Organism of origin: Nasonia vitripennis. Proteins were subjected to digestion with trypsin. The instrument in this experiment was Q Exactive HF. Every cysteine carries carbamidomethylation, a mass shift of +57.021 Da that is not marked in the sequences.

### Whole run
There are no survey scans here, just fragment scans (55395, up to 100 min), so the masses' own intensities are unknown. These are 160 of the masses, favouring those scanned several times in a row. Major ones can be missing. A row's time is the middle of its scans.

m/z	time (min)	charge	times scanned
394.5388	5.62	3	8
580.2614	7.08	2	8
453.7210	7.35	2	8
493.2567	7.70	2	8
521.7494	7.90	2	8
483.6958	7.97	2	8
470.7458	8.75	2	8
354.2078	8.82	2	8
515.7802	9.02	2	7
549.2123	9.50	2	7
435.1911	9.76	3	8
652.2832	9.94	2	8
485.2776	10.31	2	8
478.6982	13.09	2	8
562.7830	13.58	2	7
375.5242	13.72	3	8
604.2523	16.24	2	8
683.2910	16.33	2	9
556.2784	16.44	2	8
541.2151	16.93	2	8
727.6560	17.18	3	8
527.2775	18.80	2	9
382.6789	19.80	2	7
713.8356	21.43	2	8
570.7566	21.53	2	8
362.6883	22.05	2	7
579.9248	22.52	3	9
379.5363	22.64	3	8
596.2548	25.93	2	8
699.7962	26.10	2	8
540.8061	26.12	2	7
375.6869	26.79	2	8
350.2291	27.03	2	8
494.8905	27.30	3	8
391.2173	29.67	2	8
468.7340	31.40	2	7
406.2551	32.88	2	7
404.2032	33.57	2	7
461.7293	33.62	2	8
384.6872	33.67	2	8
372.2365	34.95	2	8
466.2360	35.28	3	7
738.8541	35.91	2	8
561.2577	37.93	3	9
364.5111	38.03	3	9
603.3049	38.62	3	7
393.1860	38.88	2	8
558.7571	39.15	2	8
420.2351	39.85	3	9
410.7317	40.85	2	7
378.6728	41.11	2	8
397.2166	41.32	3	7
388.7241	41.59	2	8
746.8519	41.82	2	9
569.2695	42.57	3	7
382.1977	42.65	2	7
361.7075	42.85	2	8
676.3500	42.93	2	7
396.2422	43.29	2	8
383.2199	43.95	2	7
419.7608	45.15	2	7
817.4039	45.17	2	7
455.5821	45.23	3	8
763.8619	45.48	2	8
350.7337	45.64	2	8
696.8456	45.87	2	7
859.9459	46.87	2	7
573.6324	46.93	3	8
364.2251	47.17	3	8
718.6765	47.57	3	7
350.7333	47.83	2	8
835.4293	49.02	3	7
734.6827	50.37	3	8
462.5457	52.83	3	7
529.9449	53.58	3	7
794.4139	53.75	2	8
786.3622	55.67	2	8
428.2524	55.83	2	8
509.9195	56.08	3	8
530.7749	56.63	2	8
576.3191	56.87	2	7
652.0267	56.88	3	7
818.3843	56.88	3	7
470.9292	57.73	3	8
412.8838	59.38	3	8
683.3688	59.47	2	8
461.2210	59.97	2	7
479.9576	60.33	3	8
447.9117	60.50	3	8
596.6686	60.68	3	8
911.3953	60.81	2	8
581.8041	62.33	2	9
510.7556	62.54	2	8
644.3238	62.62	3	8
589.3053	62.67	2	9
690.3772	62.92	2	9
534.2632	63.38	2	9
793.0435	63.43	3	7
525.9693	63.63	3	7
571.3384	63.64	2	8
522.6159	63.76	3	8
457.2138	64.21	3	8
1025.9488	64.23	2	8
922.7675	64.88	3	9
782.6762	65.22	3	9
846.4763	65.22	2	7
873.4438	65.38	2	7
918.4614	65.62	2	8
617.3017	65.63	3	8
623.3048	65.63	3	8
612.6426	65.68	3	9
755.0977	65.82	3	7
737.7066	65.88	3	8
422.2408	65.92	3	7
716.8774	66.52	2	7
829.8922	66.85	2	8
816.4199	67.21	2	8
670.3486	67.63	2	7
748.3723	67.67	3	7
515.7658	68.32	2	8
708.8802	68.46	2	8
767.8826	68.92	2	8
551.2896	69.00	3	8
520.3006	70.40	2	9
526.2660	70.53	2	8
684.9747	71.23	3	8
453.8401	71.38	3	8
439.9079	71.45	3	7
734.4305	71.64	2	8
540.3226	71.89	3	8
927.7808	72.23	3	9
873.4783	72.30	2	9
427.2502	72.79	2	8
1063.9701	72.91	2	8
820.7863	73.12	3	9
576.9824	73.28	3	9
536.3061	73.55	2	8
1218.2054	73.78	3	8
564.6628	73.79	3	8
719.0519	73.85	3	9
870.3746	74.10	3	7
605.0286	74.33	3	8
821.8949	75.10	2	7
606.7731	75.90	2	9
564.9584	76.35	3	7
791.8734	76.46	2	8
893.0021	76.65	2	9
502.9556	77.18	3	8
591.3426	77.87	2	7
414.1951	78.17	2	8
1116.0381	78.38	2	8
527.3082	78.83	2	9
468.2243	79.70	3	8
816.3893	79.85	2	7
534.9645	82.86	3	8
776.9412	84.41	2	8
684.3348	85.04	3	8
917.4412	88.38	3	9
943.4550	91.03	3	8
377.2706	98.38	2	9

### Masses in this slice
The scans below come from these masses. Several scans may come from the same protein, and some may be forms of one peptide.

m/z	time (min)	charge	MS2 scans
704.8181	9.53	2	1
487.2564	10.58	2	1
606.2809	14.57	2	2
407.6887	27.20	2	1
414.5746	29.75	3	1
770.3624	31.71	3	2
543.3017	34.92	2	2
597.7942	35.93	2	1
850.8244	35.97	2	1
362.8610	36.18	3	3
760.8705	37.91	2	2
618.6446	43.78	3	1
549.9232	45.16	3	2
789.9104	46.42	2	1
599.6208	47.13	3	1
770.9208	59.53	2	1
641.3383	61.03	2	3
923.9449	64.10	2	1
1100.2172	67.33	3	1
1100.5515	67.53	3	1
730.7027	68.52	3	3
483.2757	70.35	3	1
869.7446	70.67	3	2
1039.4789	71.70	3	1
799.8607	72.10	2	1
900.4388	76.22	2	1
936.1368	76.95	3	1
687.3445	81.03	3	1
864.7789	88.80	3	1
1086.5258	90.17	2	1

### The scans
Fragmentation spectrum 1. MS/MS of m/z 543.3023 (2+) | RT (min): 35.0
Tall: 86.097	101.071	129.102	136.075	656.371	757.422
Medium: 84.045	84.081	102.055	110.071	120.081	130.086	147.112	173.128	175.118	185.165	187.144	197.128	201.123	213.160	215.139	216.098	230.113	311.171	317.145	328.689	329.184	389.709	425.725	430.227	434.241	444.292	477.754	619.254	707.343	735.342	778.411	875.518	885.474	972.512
Proposed peptide: ISQTPDGLVR, 99%
Marked peaks: Q-NH3 immonium 84.045, L/I immonium 86.097, Q immonium 101.071, a2 173.128, y1 175.118, internal-LV-CO 185.165, b2 201.123, internal-LV 213.160, internal-SQ 216.098, internal-QT 230.113, b3-H2O 311.171, internal-SQT 317.145, y6^2 328.689, b3 329.184, b4 430.227, y8-H2O^2 434.241, y4 444.292, y9-H2O^2 477.754, y6 656.371, y7 757.422, y8 885.474, y9 972.512

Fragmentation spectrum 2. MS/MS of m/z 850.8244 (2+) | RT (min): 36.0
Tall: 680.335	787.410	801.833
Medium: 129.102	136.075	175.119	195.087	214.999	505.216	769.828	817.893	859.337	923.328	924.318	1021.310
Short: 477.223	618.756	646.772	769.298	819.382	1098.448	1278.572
Proposed peptide: unassigned

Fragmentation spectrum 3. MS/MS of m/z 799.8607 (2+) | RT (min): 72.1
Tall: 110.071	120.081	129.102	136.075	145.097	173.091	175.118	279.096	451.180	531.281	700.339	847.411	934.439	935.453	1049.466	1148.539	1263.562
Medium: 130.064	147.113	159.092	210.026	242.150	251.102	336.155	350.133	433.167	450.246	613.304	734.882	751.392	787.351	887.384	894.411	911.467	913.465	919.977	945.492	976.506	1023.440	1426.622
Proposed peptide: TAYDVDSFSYFQR, 99%
Marked peaks: F immonium 120.081, Y immonium 136.075, a2 145.097, b2 173.091, y1 175.118, internal-SY 251.102, internal-YD 279.096, b3 336.155, internal-AYD 350.133, b4-H2O 433.167, y3 450.246, b4 451.180, y4 613.304, y5 700.339, y6 847.411, y7 934.439, y8 1049.466, y9 1148.539, y10 1263.562, y11 1426.622

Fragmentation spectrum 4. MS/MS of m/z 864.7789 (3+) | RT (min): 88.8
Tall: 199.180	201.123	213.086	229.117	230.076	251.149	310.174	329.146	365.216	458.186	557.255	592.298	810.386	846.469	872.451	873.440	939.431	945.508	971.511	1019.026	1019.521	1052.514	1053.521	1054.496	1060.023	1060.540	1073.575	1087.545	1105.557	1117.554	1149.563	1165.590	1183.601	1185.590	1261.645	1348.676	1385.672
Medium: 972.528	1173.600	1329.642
Proposed peptide: TLFAM(ox)PETAIGLFPDVGGTYFLSK as its M+1 isotope, 60%; something unlisted, 40%
Marked peaks: y11^2 592.298, y8 872.451, y9 971.511, y11-H2O 1165.590, y11 1183.601, b12 1261.645

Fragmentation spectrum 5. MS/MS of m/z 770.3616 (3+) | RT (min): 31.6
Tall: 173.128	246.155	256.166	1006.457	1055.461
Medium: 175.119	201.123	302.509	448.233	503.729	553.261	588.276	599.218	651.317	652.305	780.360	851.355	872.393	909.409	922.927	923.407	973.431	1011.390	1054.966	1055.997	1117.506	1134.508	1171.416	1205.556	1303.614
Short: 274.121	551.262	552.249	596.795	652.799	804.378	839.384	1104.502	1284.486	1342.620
Proposed peptide: SLYTTHTYHAQPEESNFQR, 99%
Marked peaks: a2 173.128, y1 175.119, b2 201.123, y8^2 503.729, b10^2 588.276, y5 651.317, b11^2 652.305, y6 780.360, b7 804.378, y14^2 872.393, y7 909.409, y15^2 922.927, y16^2 973.431, y8 1006.457, y17^2 1054.966, y17^2 13C 1055.461, b9 1104.502, y9-NH3 1117.506, y9 1134.508, y10 1205.556, b11 1303.614, y11 1342.620

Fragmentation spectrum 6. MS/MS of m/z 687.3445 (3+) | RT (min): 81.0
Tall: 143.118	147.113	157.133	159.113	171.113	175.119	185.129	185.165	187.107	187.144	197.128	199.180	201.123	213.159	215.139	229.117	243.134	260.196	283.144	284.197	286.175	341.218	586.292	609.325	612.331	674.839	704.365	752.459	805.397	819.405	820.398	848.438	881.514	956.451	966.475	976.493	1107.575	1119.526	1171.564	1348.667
Proposed peptide: LGKYDLEQFDEIYADLK, 90%
Marked peaks: a2 143.118, y1 147.113, b2 171.113, y2 260.196, y5 609.325, y8 966.475
Looks chimeric with: IGLIQFCISPPK, charge 2, m/z 686.89; its peaks: b3 284.197, y3 341.218, y7 848.438, y8 976.493

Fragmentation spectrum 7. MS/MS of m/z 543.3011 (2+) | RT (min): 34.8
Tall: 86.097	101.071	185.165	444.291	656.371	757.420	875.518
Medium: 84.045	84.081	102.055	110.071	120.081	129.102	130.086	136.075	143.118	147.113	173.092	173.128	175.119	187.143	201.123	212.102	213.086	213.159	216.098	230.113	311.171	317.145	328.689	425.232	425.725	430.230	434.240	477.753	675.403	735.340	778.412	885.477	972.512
Same precursor as scan 1 and at about the same time. Shared peaks include scan 1's b4, y1, y4, y6, y6^2, y7, y8 and y9.
Proposed peptide: ISQTPDGLVR, 99%
Marked peaks: Q-NH3 immonium 84.045, L/I immonium 86.097, Q immonium 101.071, a2 173.128, y1 175.119, internal-LV-CO 185.165, b2 201.123, internal-QT-H2O 212.102, internal-PD 213.086, internal-LV 213.159, internal-SQ 216.098, internal-QT 230.113, b3-H2O 311.171, internal-SQT 317.145, y6^2 328.689, b4 430.230, y8-H2O^2 434.240, y4 444.291, y9-H2O^2 477.753, y6 656.371, y7 757.420, y8 885.477, y9 972.512

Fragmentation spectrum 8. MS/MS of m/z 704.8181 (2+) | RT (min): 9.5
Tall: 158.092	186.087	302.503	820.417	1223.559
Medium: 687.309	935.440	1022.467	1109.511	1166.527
Proposed peptide: NAGGSSDPTTSSTAR, 90%
Marked peaks: a2 158.092, b2 186.087, y8 820.417, y9 935.440, y10 1022.467, y11 1109.511, y12 1166.527, y13 1223.559

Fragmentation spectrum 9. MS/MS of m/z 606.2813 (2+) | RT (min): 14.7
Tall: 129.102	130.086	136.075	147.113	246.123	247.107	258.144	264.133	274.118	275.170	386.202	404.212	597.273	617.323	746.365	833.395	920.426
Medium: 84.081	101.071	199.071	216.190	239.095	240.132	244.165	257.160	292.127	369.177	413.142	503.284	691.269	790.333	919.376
Proposed peptide: QYSSENVEQK, 99%
Marked peaks: K-NH3 immonium 84.081, a1 101.071, y1-H2O 129.102, y1-NH3 130.086, Y immonium 136.075, y1 147.113, y2-H2O 257.160, y2-NH3 258.144, a2 264.133, b2-H2O 274.118, y2 275.170, b2 292.127, y3-H2O 386.202, y3 404.212, y4 503.284, precursor-H2O^2 597.273, y5 617.323, b6-H2O 691.269, y6 746.365, b7-H2O 790.333, y7 833.395, b8-H2O 919.376, y8 920.426

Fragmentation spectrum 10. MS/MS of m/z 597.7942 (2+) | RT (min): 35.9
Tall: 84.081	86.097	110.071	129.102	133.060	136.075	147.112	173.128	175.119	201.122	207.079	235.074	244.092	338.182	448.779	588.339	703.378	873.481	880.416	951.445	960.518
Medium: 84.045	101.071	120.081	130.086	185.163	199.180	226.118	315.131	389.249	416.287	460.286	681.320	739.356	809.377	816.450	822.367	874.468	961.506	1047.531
Proposed peptide: M(ox)SSGLDQALTR, 99%
Marked peaks: Q-NH3 immonium 84.045, L/I immonium 86.097, Q immonium 101.071, y1 175.119, a2 207.079, b2 235.074, y3 389.249, y4 460.286, y5 588.339, y6 703.378, y7 816.450, y8 873.481, y9 960.518, y10 1047.531
Looks chimeric with: DQAAQLDDYR, charge 2, m/z 597.77; its peaks: b2 244.092, b3 315.131, y2 338.182, y5 681.320, y6 809.377, y7 880.416, y8 951.445

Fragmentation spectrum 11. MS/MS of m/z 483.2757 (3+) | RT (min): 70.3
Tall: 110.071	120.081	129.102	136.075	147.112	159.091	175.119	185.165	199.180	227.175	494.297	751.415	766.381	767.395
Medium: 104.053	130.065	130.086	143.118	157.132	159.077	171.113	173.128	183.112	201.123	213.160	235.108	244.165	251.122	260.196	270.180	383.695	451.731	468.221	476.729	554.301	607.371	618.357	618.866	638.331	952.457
Proposed peptide: ILLGVWPDEHIR, 90%
Marked peaks: H immonium 110.071, W immonium 159.091, y1 175.119, a2 199.180, b2 227.175, internal-LGV 270.180, y6^2 383.695, y7-NH3^2 468.221, y7^2 476.729, y4 554.301, y6 766.381, y7 952.457

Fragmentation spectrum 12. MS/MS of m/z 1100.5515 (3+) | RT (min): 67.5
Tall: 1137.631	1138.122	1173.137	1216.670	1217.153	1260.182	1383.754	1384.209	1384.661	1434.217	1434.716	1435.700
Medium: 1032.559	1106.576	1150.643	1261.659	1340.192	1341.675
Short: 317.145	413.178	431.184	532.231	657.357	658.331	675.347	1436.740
Proposed peptide: NTSQTSCSSAPLPSTSLSAVQCLNPAPIRPR as its M+2 isotope, 90%
Marked peaks: internal-TSQ 317.145, b4-H2O 413.178, b4 431.184, b5 532.231, y19^2 1032.559, y21^2 1137.631, y22^2 1173.137, y23^2 1216.670, y24^2 1260.182, y25^2 1340.192, y27^2 1434.217, y27^2 13C 1434.716

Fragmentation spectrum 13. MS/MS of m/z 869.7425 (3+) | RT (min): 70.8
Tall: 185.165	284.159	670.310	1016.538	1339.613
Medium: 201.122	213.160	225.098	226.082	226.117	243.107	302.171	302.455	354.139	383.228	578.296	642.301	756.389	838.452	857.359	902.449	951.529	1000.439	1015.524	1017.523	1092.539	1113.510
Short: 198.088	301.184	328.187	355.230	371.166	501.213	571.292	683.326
Proposed peptide: unassigned

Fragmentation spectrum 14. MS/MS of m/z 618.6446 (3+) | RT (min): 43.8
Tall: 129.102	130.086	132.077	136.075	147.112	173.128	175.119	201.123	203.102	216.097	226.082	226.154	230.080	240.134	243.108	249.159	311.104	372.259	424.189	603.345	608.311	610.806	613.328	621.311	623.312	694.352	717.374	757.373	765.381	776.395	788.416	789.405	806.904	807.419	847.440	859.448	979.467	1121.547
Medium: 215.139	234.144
Proposed peptide: no peptide assigned
A peptide near this m/z would explain some peaks: YM(ox)ILAPAAM(ox)AAETDPKK, charge 3, m/z 618.31; its peaks: y1 147.112, b2 311.104, y3 372.259, b3 424.189, b5 608.311, y6 717.374, y7 788.416, b8 847.440, y8 859.448

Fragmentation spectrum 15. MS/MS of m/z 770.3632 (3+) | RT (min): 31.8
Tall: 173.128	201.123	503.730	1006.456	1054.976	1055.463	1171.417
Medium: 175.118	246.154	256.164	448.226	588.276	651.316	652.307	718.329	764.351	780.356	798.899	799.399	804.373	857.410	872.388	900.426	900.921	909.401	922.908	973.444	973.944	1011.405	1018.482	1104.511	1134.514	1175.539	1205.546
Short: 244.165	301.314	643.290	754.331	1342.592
Same precursor as scan 5 and at about the same time. Recurring here: that scan's y8^2, y9, y10, y11, y14^2, y15^2, y16^2 and y17^2.
Proposed peptide: SLYTTHTYHAQPEESNFQR, 90%
Marked peaks: a2 173.128, y1 175.118, b2 201.123, y8^2 503.730, b10^2 588.276, b11-H2O^2 643.290, y5 651.316, b11^2 652.307, precursor-H2O^3 764.351, y6 780.356, b7 804.373, y14^2 872.388, y7 909.401, y15^2 922.908, y16^2 973.444, y8 1006.456, y17^2 1054.976, b9 1104.511, y9 1134.514, b10 1175.539, y10 1205.546, y11 1342.592

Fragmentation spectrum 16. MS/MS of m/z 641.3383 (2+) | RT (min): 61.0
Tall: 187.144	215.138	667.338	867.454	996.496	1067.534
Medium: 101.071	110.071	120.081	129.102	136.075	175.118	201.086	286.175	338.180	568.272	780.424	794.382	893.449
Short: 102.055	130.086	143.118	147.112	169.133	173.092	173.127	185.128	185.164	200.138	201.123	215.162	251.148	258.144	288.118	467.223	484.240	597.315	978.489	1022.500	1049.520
Proposed peptide: TLAESLVTEYR, 99%
Marked peaks: E immonium 102.055, Y immonium 136.075, internal-AE-CO 173.092, internal-SL-CO 173.127, y1 175.118, internal-LA 185.128, a2 187.144, internal-AE 201.086, internal-SL 201.123, b2 215.138, b3 286.175, internal-AES 288.118, y2 338.180, y3 467.223, b5-H2O 484.240, y4 568.272, y5 667.338, y6 780.424, y7 867.454, y8-H2O 978.489, y8 996.496, y9-H2O 1049.520, y9 1067.534

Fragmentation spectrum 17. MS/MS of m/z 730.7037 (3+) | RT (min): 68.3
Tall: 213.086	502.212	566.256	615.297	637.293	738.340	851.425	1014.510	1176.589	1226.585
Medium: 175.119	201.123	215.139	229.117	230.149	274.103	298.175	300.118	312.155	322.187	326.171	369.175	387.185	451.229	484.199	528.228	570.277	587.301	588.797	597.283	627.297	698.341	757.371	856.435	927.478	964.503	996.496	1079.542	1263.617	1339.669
Proposed peptide: TKPDVSEVASPDILTADEFR, 99%
Marked peaks: y1 175.119, internal-EV-CO 201.123, internal-PD 213.086, internal-LT 215.139, internal-EV 229.117, b2 230.149, internal-SPD 300.118, internal-PDV 312.155, y2 322.187, internal-PDI 326.171, internal-SEVA 387.185, y3 451.229, internal-PDVSE 528.228, y4 566.256, y10^2 588.797, internal-PDVSEV 627.297, y5 637.293, y6 738.340, b7 757.371, y7 851.425, b8 856.435, b9 927.478, y8 964.503, b10-H2O 996.496, b10 1014.510, y9 1079.542, y10 1176.589, b12 1226.585, y11 1263.617, b13 1339.669

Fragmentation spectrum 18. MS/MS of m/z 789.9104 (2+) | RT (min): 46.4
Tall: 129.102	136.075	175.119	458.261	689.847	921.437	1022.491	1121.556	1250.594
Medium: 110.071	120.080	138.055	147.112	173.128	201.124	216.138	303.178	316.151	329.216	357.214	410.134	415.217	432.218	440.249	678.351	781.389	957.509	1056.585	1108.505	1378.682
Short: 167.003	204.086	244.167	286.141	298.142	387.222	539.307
Proposed peptide: SLKEVTNEFVEQR, 99%
Marked peaks: F immonium 120.080, a2 173.128, y1 175.119, b2 201.124, y2 303.178, b3 329.216, internal-KEV 357.214, y3 432.218, b4-H2O 440.249, b4 458.261, y5 678.351, y11^2 689.847, precursor-NH3^2 781.389, y7 921.437, y8 1022.491, y9 1121.556, y10 1250.594, y11 1378.682

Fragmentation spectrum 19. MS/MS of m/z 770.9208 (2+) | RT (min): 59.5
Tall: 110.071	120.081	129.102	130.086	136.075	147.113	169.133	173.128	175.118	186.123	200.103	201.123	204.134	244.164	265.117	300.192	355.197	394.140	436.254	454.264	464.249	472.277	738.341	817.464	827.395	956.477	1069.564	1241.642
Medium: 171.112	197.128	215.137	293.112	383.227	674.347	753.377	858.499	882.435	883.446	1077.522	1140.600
Proposed peptide: SLVTALGQPGGDQLGK, 99%
Marked peaks: y1-H2O 129.102, y1-NH3 130.086, y1 147.113, internal-LG 171.112, a2 173.128, y2-H2O 186.123, b2 201.123, y2 204.134, b3 300.192, b4-H2O 383.227, b5-H2O 454.264, b5 472.277, y7 674.347, y9-NH3 882.435, y9-NH3 13C 883.446, y10 956.477, y11 1069.564, y12 1140.600, y13 1241.642

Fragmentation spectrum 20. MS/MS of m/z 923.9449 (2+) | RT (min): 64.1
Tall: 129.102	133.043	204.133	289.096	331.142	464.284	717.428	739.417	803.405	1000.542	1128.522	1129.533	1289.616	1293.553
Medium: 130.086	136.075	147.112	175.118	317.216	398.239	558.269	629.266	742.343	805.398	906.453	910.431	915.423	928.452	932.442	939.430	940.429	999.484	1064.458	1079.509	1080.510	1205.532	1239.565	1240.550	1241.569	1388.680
Proposed peptide: GLCQVCEPGEPGVFIGK, 99%
Marked peaks: y1-H2O 129.102, y1-NH3 130.086, C(cam) immonium 133.043, y1 147.112, y2 204.133, internal-CQ 289.096, y3 317.216, b3 331.142, y4 464.284, b5 558.269, y7 717.428, precursor-NH3^2 915.423, y10 1000.542, y12 1289.616, y13 1388.680
Looks chimeric with: AYHEQLSVAEITNACFEPANQM(ox)VK, charge 3, m/z 922.77; its peaks: b5 629.266, b6 742.343, y7 803.405, b8 928.452, y8 932.442, b9 999.484, y9 1079.509, b10 1128.522

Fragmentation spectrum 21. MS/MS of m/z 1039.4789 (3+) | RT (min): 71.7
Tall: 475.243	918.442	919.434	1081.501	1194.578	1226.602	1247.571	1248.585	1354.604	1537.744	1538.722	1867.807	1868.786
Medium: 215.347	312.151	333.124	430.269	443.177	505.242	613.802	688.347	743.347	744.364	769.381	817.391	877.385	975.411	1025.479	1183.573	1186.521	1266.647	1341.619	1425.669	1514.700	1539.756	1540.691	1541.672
Proposed peptide: NQKPM(ox)GAPPFYPTEDACIYTENVNWR as its M+2 isotope, 90%
Marked peaks: internal-PTED 443.177, y3 475.243, internal-PPFY 505.242, y5 688.347, b7 743.347, y6 817.391, y14-NH3^2 877.385, y7 918.442, b9-H2O 919.434, y8 1081.501, y19^2 1186.521, y9 1194.578, b11 1247.571, b11 13C 1248.585, y10 1354.604, y11 1425.669, y12 1540.691, y15 1867.807

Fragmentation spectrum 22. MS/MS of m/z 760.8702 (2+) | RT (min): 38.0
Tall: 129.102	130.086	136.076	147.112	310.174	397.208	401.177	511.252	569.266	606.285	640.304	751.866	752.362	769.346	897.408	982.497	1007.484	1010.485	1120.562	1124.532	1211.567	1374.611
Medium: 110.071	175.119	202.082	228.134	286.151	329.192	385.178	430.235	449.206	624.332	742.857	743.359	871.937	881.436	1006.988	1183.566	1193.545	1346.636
Proposed peptide: not identified

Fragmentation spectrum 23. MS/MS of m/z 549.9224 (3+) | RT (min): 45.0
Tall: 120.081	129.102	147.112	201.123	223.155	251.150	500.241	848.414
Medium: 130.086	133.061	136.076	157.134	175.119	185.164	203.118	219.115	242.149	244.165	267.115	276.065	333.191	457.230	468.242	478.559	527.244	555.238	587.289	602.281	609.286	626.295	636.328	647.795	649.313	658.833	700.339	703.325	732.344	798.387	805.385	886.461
Proposed peptide: DCVVYGVEVHGAEGR as its M+1 isotope, 35%; ISDDWLYGEHDGIK, 5%; something unlisted, 60%
More than one sequence is compatible with the scan.
Marked peaks, taking the likeliest candidate: Y immonium 136.076, y1 175.119, b2 276.065, y9-H2O^2 468.242, y11^2 587.289, y6-NH3 609.286, y6 626.295

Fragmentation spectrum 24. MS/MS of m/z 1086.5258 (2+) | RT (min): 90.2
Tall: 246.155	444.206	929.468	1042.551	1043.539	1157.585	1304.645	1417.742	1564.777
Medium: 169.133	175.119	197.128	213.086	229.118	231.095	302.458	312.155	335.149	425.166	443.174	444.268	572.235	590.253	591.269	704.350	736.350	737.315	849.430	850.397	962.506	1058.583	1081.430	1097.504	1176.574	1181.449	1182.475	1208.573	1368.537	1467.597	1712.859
Proposed peptide: ETETFFLFDLPQLTEDAR, 99%
Marked peaks: y1 175.119, b2-H2O 213.086, internal-DL 229.118, b2 231.095, y2 246.155, b4-H2O 443.174, b5-H2O 590.253, y5 591.269, y6 704.350, b6-H2O 737.315, b7-H2O 850.397, y8 929.468, y9 1042.551, y10 1157.585, y11 1304.645, y12 1417.742, y13 1564.777

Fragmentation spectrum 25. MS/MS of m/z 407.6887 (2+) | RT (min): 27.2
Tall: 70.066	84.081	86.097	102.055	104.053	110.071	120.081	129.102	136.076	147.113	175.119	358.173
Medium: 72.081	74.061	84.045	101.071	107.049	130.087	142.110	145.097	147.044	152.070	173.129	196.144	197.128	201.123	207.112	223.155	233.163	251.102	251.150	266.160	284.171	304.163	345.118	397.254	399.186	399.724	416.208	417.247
Proposed peptide: not identified

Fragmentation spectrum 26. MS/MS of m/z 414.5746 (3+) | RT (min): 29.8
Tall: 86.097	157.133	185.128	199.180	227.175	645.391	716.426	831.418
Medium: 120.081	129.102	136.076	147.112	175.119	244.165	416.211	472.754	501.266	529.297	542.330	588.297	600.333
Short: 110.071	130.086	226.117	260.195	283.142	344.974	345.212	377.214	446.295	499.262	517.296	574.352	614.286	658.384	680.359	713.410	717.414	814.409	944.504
Proposed peptide: ALLIDKDQTPK, 99%
Marked peaks: L/I immonium 86.097, y1-H2O 129.102, y1-NH3 130.086, y1 147.112, a2 157.133, b2 185.128, internal-LL-CO 199.180, internal-LL 227.175, y2 244.165, y3 345.212, y7^2 416.211, y8^2 472.754, y9^2 529.297, y5 588.297, y7 831.418, y8 944.504

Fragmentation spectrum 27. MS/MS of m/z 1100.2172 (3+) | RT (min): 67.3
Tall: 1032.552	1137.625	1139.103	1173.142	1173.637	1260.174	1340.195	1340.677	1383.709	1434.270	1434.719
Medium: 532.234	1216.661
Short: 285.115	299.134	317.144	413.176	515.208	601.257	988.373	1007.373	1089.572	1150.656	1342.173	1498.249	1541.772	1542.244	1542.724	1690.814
Proposed peptide: NTSQTSCSSAPLPSTSLSAVQCLNPAPIRPR as its M+1 isotope, 90%
Marked peaks: b3-H2O 285.115, internal-TSQ-H2O 299.134, internal-TSQ 317.144, b4-H2O 413.176, b5-NH3 515.208, b5 532.234, b6-H2O 601.257, b10-NH3 1007.373, y19^2 1032.552, y21^2 1137.625, y22^2 1173.142, y22^2 13C 1173.637, y23^2 1216.661, y24^2 1260.174, y25^2 1340.195, y26^2 1383.709, y28^2 1498.249, y29^2 1541.772

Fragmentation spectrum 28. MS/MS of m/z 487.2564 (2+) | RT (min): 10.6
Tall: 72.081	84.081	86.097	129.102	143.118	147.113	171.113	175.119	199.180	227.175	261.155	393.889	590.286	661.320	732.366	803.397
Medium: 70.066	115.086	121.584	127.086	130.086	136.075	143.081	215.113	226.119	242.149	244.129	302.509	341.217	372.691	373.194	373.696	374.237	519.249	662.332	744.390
Proposed peptide: VAAAAAESQR, 99%
Marked peaks: V immonium 72.081, a2 143.118, b2 171.113, y1 175.119, b3 242.149, y4 519.249, y5 590.286, y6 661.320, y7 732.366, y8 803.397

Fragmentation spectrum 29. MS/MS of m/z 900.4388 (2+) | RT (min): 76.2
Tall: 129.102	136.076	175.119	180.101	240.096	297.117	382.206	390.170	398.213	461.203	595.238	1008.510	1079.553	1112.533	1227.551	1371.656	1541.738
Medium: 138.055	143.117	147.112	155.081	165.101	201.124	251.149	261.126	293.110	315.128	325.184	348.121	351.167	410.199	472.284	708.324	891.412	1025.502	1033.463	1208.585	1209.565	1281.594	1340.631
Proposed peptide: EQGIYEAPEYFPSIR as its M+1 isotope, 99%
Marked peaks: Y immonium 136.076, y1 175.119, internal-SI 201.124, b2-H2O 240.096, internal-YE 293.110, b3-H2O 297.117, b3 315.128, b4-H2O 410.199, internal-YEAP 461.203, y4 472.284, precursor-NH3^2 891.412, y8 1008.510, y9 1079.553, y10 1208.585, y11 1371.656, y13 1541.738

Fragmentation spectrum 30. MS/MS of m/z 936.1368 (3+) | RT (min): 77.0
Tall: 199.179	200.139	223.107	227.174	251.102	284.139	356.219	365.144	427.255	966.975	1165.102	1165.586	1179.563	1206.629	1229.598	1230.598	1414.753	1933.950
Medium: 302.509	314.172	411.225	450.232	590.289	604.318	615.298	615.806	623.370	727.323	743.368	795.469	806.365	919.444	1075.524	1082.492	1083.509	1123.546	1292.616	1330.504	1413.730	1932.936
Proposed peptide: SYNIPWLPKDEEQPAEQSALVTYK, 90%
Marked peaks: a2 223.107, b2 251.102, b3 365.144, y3 411.225, y5 623.370, internal-PKDEEQ 727.323, y17^2 966.975, b19-H2O^2 1083.509, y20^2 1165.102, y11 1206.629, y17 1932.936, y17 13C 1933.950

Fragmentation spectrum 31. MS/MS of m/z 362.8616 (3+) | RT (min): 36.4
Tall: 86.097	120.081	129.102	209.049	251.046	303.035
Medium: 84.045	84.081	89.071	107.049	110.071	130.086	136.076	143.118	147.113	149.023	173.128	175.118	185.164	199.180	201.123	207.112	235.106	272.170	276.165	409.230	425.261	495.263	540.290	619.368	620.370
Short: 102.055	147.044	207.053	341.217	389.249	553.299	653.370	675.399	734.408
Proposed peptide: AQSFIDHIR, 40%; KKEEM(ox)HLR, 10%; something unlisted, 50%
More than one sequence is compatible with the scan.
Marked peaks, taking the likeliest candidate: Q-NH3 immonium 84.045, L/I immonium 86.097, H immonium 110.071, F immonium 120.081, y1 175.118, y3 425.261, y4 540.290, y5 653.370

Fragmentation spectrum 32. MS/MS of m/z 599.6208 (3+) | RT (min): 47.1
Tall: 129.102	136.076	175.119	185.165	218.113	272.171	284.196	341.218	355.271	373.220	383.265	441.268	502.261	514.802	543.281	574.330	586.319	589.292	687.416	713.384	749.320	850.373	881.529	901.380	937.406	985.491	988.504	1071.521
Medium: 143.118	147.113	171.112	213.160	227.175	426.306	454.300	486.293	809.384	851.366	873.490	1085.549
Proposed peptide: LKADGIDFSTCSETPR, 98%
Marked peaks: y1 175.119, y2 272.171, y3 373.220, y4 502.261, y5 589.292, b7 713.384, y6 749.320, y7 850.373, y8 937.406

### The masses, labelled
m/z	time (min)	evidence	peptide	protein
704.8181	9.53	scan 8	NAGGSSDPTTSSTAR	Uncharacterized protein (A0A7M7HH13)
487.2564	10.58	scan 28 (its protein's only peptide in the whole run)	VAAAAAESQR	K Homology domain-containing protein (A0A7M7QU37) (rests on one peptide)
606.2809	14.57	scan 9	QYSSENVEQK	3-hydroxyisobutyryl-CoA hydrolase, mitochondrial (A0A7M7QK53)
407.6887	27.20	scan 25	unlabelled	-
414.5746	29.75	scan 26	ALLIDKDQTPK	3-hydroxyisobutyryl-CoA hydrolase, mitochondrial (A0A7M7QK53)
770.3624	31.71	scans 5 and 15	SLYTTHTYHAQPEESNFQR	Uncharacterized protein (A0A7M7HH13)
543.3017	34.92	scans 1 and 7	ISQTPDGLVR	Uncharacterized protein (A0A7M7HH13)
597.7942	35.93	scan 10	M(ox)SSGLDQALTR	Uncharacterized protein (A0A7M7INH8)
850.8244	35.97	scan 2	unlabelled	-
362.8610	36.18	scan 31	AQSFIDHIR (only a guess)	Ran-GTPase activating protein 1 C-terminal domain-containing protein (A0A7M7HD47), if the peptide is right
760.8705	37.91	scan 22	unlabelled	-
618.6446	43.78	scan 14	unlabelled	-
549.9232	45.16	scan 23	DCVVYGVEVHGAEGR as its M+1 isotope (only a guess)	long-chain-fatty-acid--CoA ligase (A0A7M7G598), if the peptide is right
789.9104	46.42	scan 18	SLKEVTNEFVEQR	3-hydroxyisobutyryl-CoA hydrolase, mitochondrial (A0A7M7QK53)
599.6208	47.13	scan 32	LKADGIDFSTCSETPR	Signal transducing adapter molecule 1 (A0A7M7G406)
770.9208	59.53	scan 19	SLVTALGQPGGDQLGK	3-hydroxyisobutyryl-CoA hydrolase, mitochondrial (A0A7M7QK53)
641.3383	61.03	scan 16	TLAESLVTEYR	3-hydroxyisobutyryl-CoA hydrolase, mitochondrial (A0A7M7QK53)
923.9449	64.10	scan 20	GLCQVCEPGEPGVFIGK	long-chain-fatty-acid--CoA ligase (A0A7M7G598)
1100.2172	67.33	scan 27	NTSQTSCSSAPLPSTSLSAVQCLNPAPIRPR as its M+1 isotope	Uncharacterized protein (A0A7M7HH13)
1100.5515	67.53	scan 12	NTSQTSCSSAPLPSTSLSAVQCLNPAPIRPR as its M+2 isotope	Uncharacterized protein (A0A7M7HH13)
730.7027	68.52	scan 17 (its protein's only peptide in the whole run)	TKPDVSEVASPDILTADEFR	Farnesoic acid O-methyl transferase domain-containing protein (A0A7M7LUU8) (rests on one peptide)
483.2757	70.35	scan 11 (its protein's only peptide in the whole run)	ILLGVWPDEHIR	Uncharacterized protein (A0A7M7QMF5) (rests on one peptide)
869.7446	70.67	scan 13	unlabelled	-
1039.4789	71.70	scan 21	NQKPM(ox)GAPPFYPTEDACIYTENVNWR as its M+2 isotope	Uncharacterized protein (A0A7M7HH13)
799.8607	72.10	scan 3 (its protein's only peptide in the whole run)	TAYDVDSFSYFQR	Uncharacterized protein (A0A7M7PWH3) (rests on one peptide)
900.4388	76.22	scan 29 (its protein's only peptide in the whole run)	EQGIYEAPEYFPSIR as its M+1 isotope	5'-3' exoribonuclease 2 (A0A7M7IUX8) (rests on one peptide)
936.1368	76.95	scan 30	SYNIPWLPKDEEQPAEQSALVTYK	Sodium/calcium exchanger membrane region domain-containing protein (A0A7M7GES8)
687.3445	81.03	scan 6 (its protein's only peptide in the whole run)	LGKYDLEQFDEIYADLK	5'-3' exoribonuclease 2 (A0A7M7IUX8) (rests on one peptide)
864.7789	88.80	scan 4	TLFAM(ox)PETAIGLFPDVGGTYFLSK as its M+1 isotope (uncertain)	3-hydroxyisobutyryl-CoA hydrolase, mitochondrial (A0A7M7QK53), if the peptide is right
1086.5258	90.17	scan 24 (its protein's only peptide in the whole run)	ETETFFLFDLPQLTEDAR	Dynein axonemal intermediate chain 4 (A0A7M7H6W4) (rests on one peptide)

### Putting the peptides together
- Scans 1, 5, 7, 8, 12, 15, 21 and 27: 5 peptides of Uncharacterized protein (A0A7M7HH13). These scans cover residues 23-37, 75-124, 161-186 and 359-368 of its 442 residues.
- Scans 6 and 29: 2 peptides of 5'-3' exoribonuclease 2 (100119339, A0A7M7IUX8). These scans cover residues 342-358 and 602-616 of its 1747 residues.
- Scans 9, 16, 18, 19 and 26: 5 peptides of 3-hydroxyisobutyryl-CoA hydrolase, mitochondrial (A0A7M7QK53). These scans cover residues 102-117, 244-253, 316-326, 344-354 and 359-371 of its 386 residues. Scan 4 may belong here too.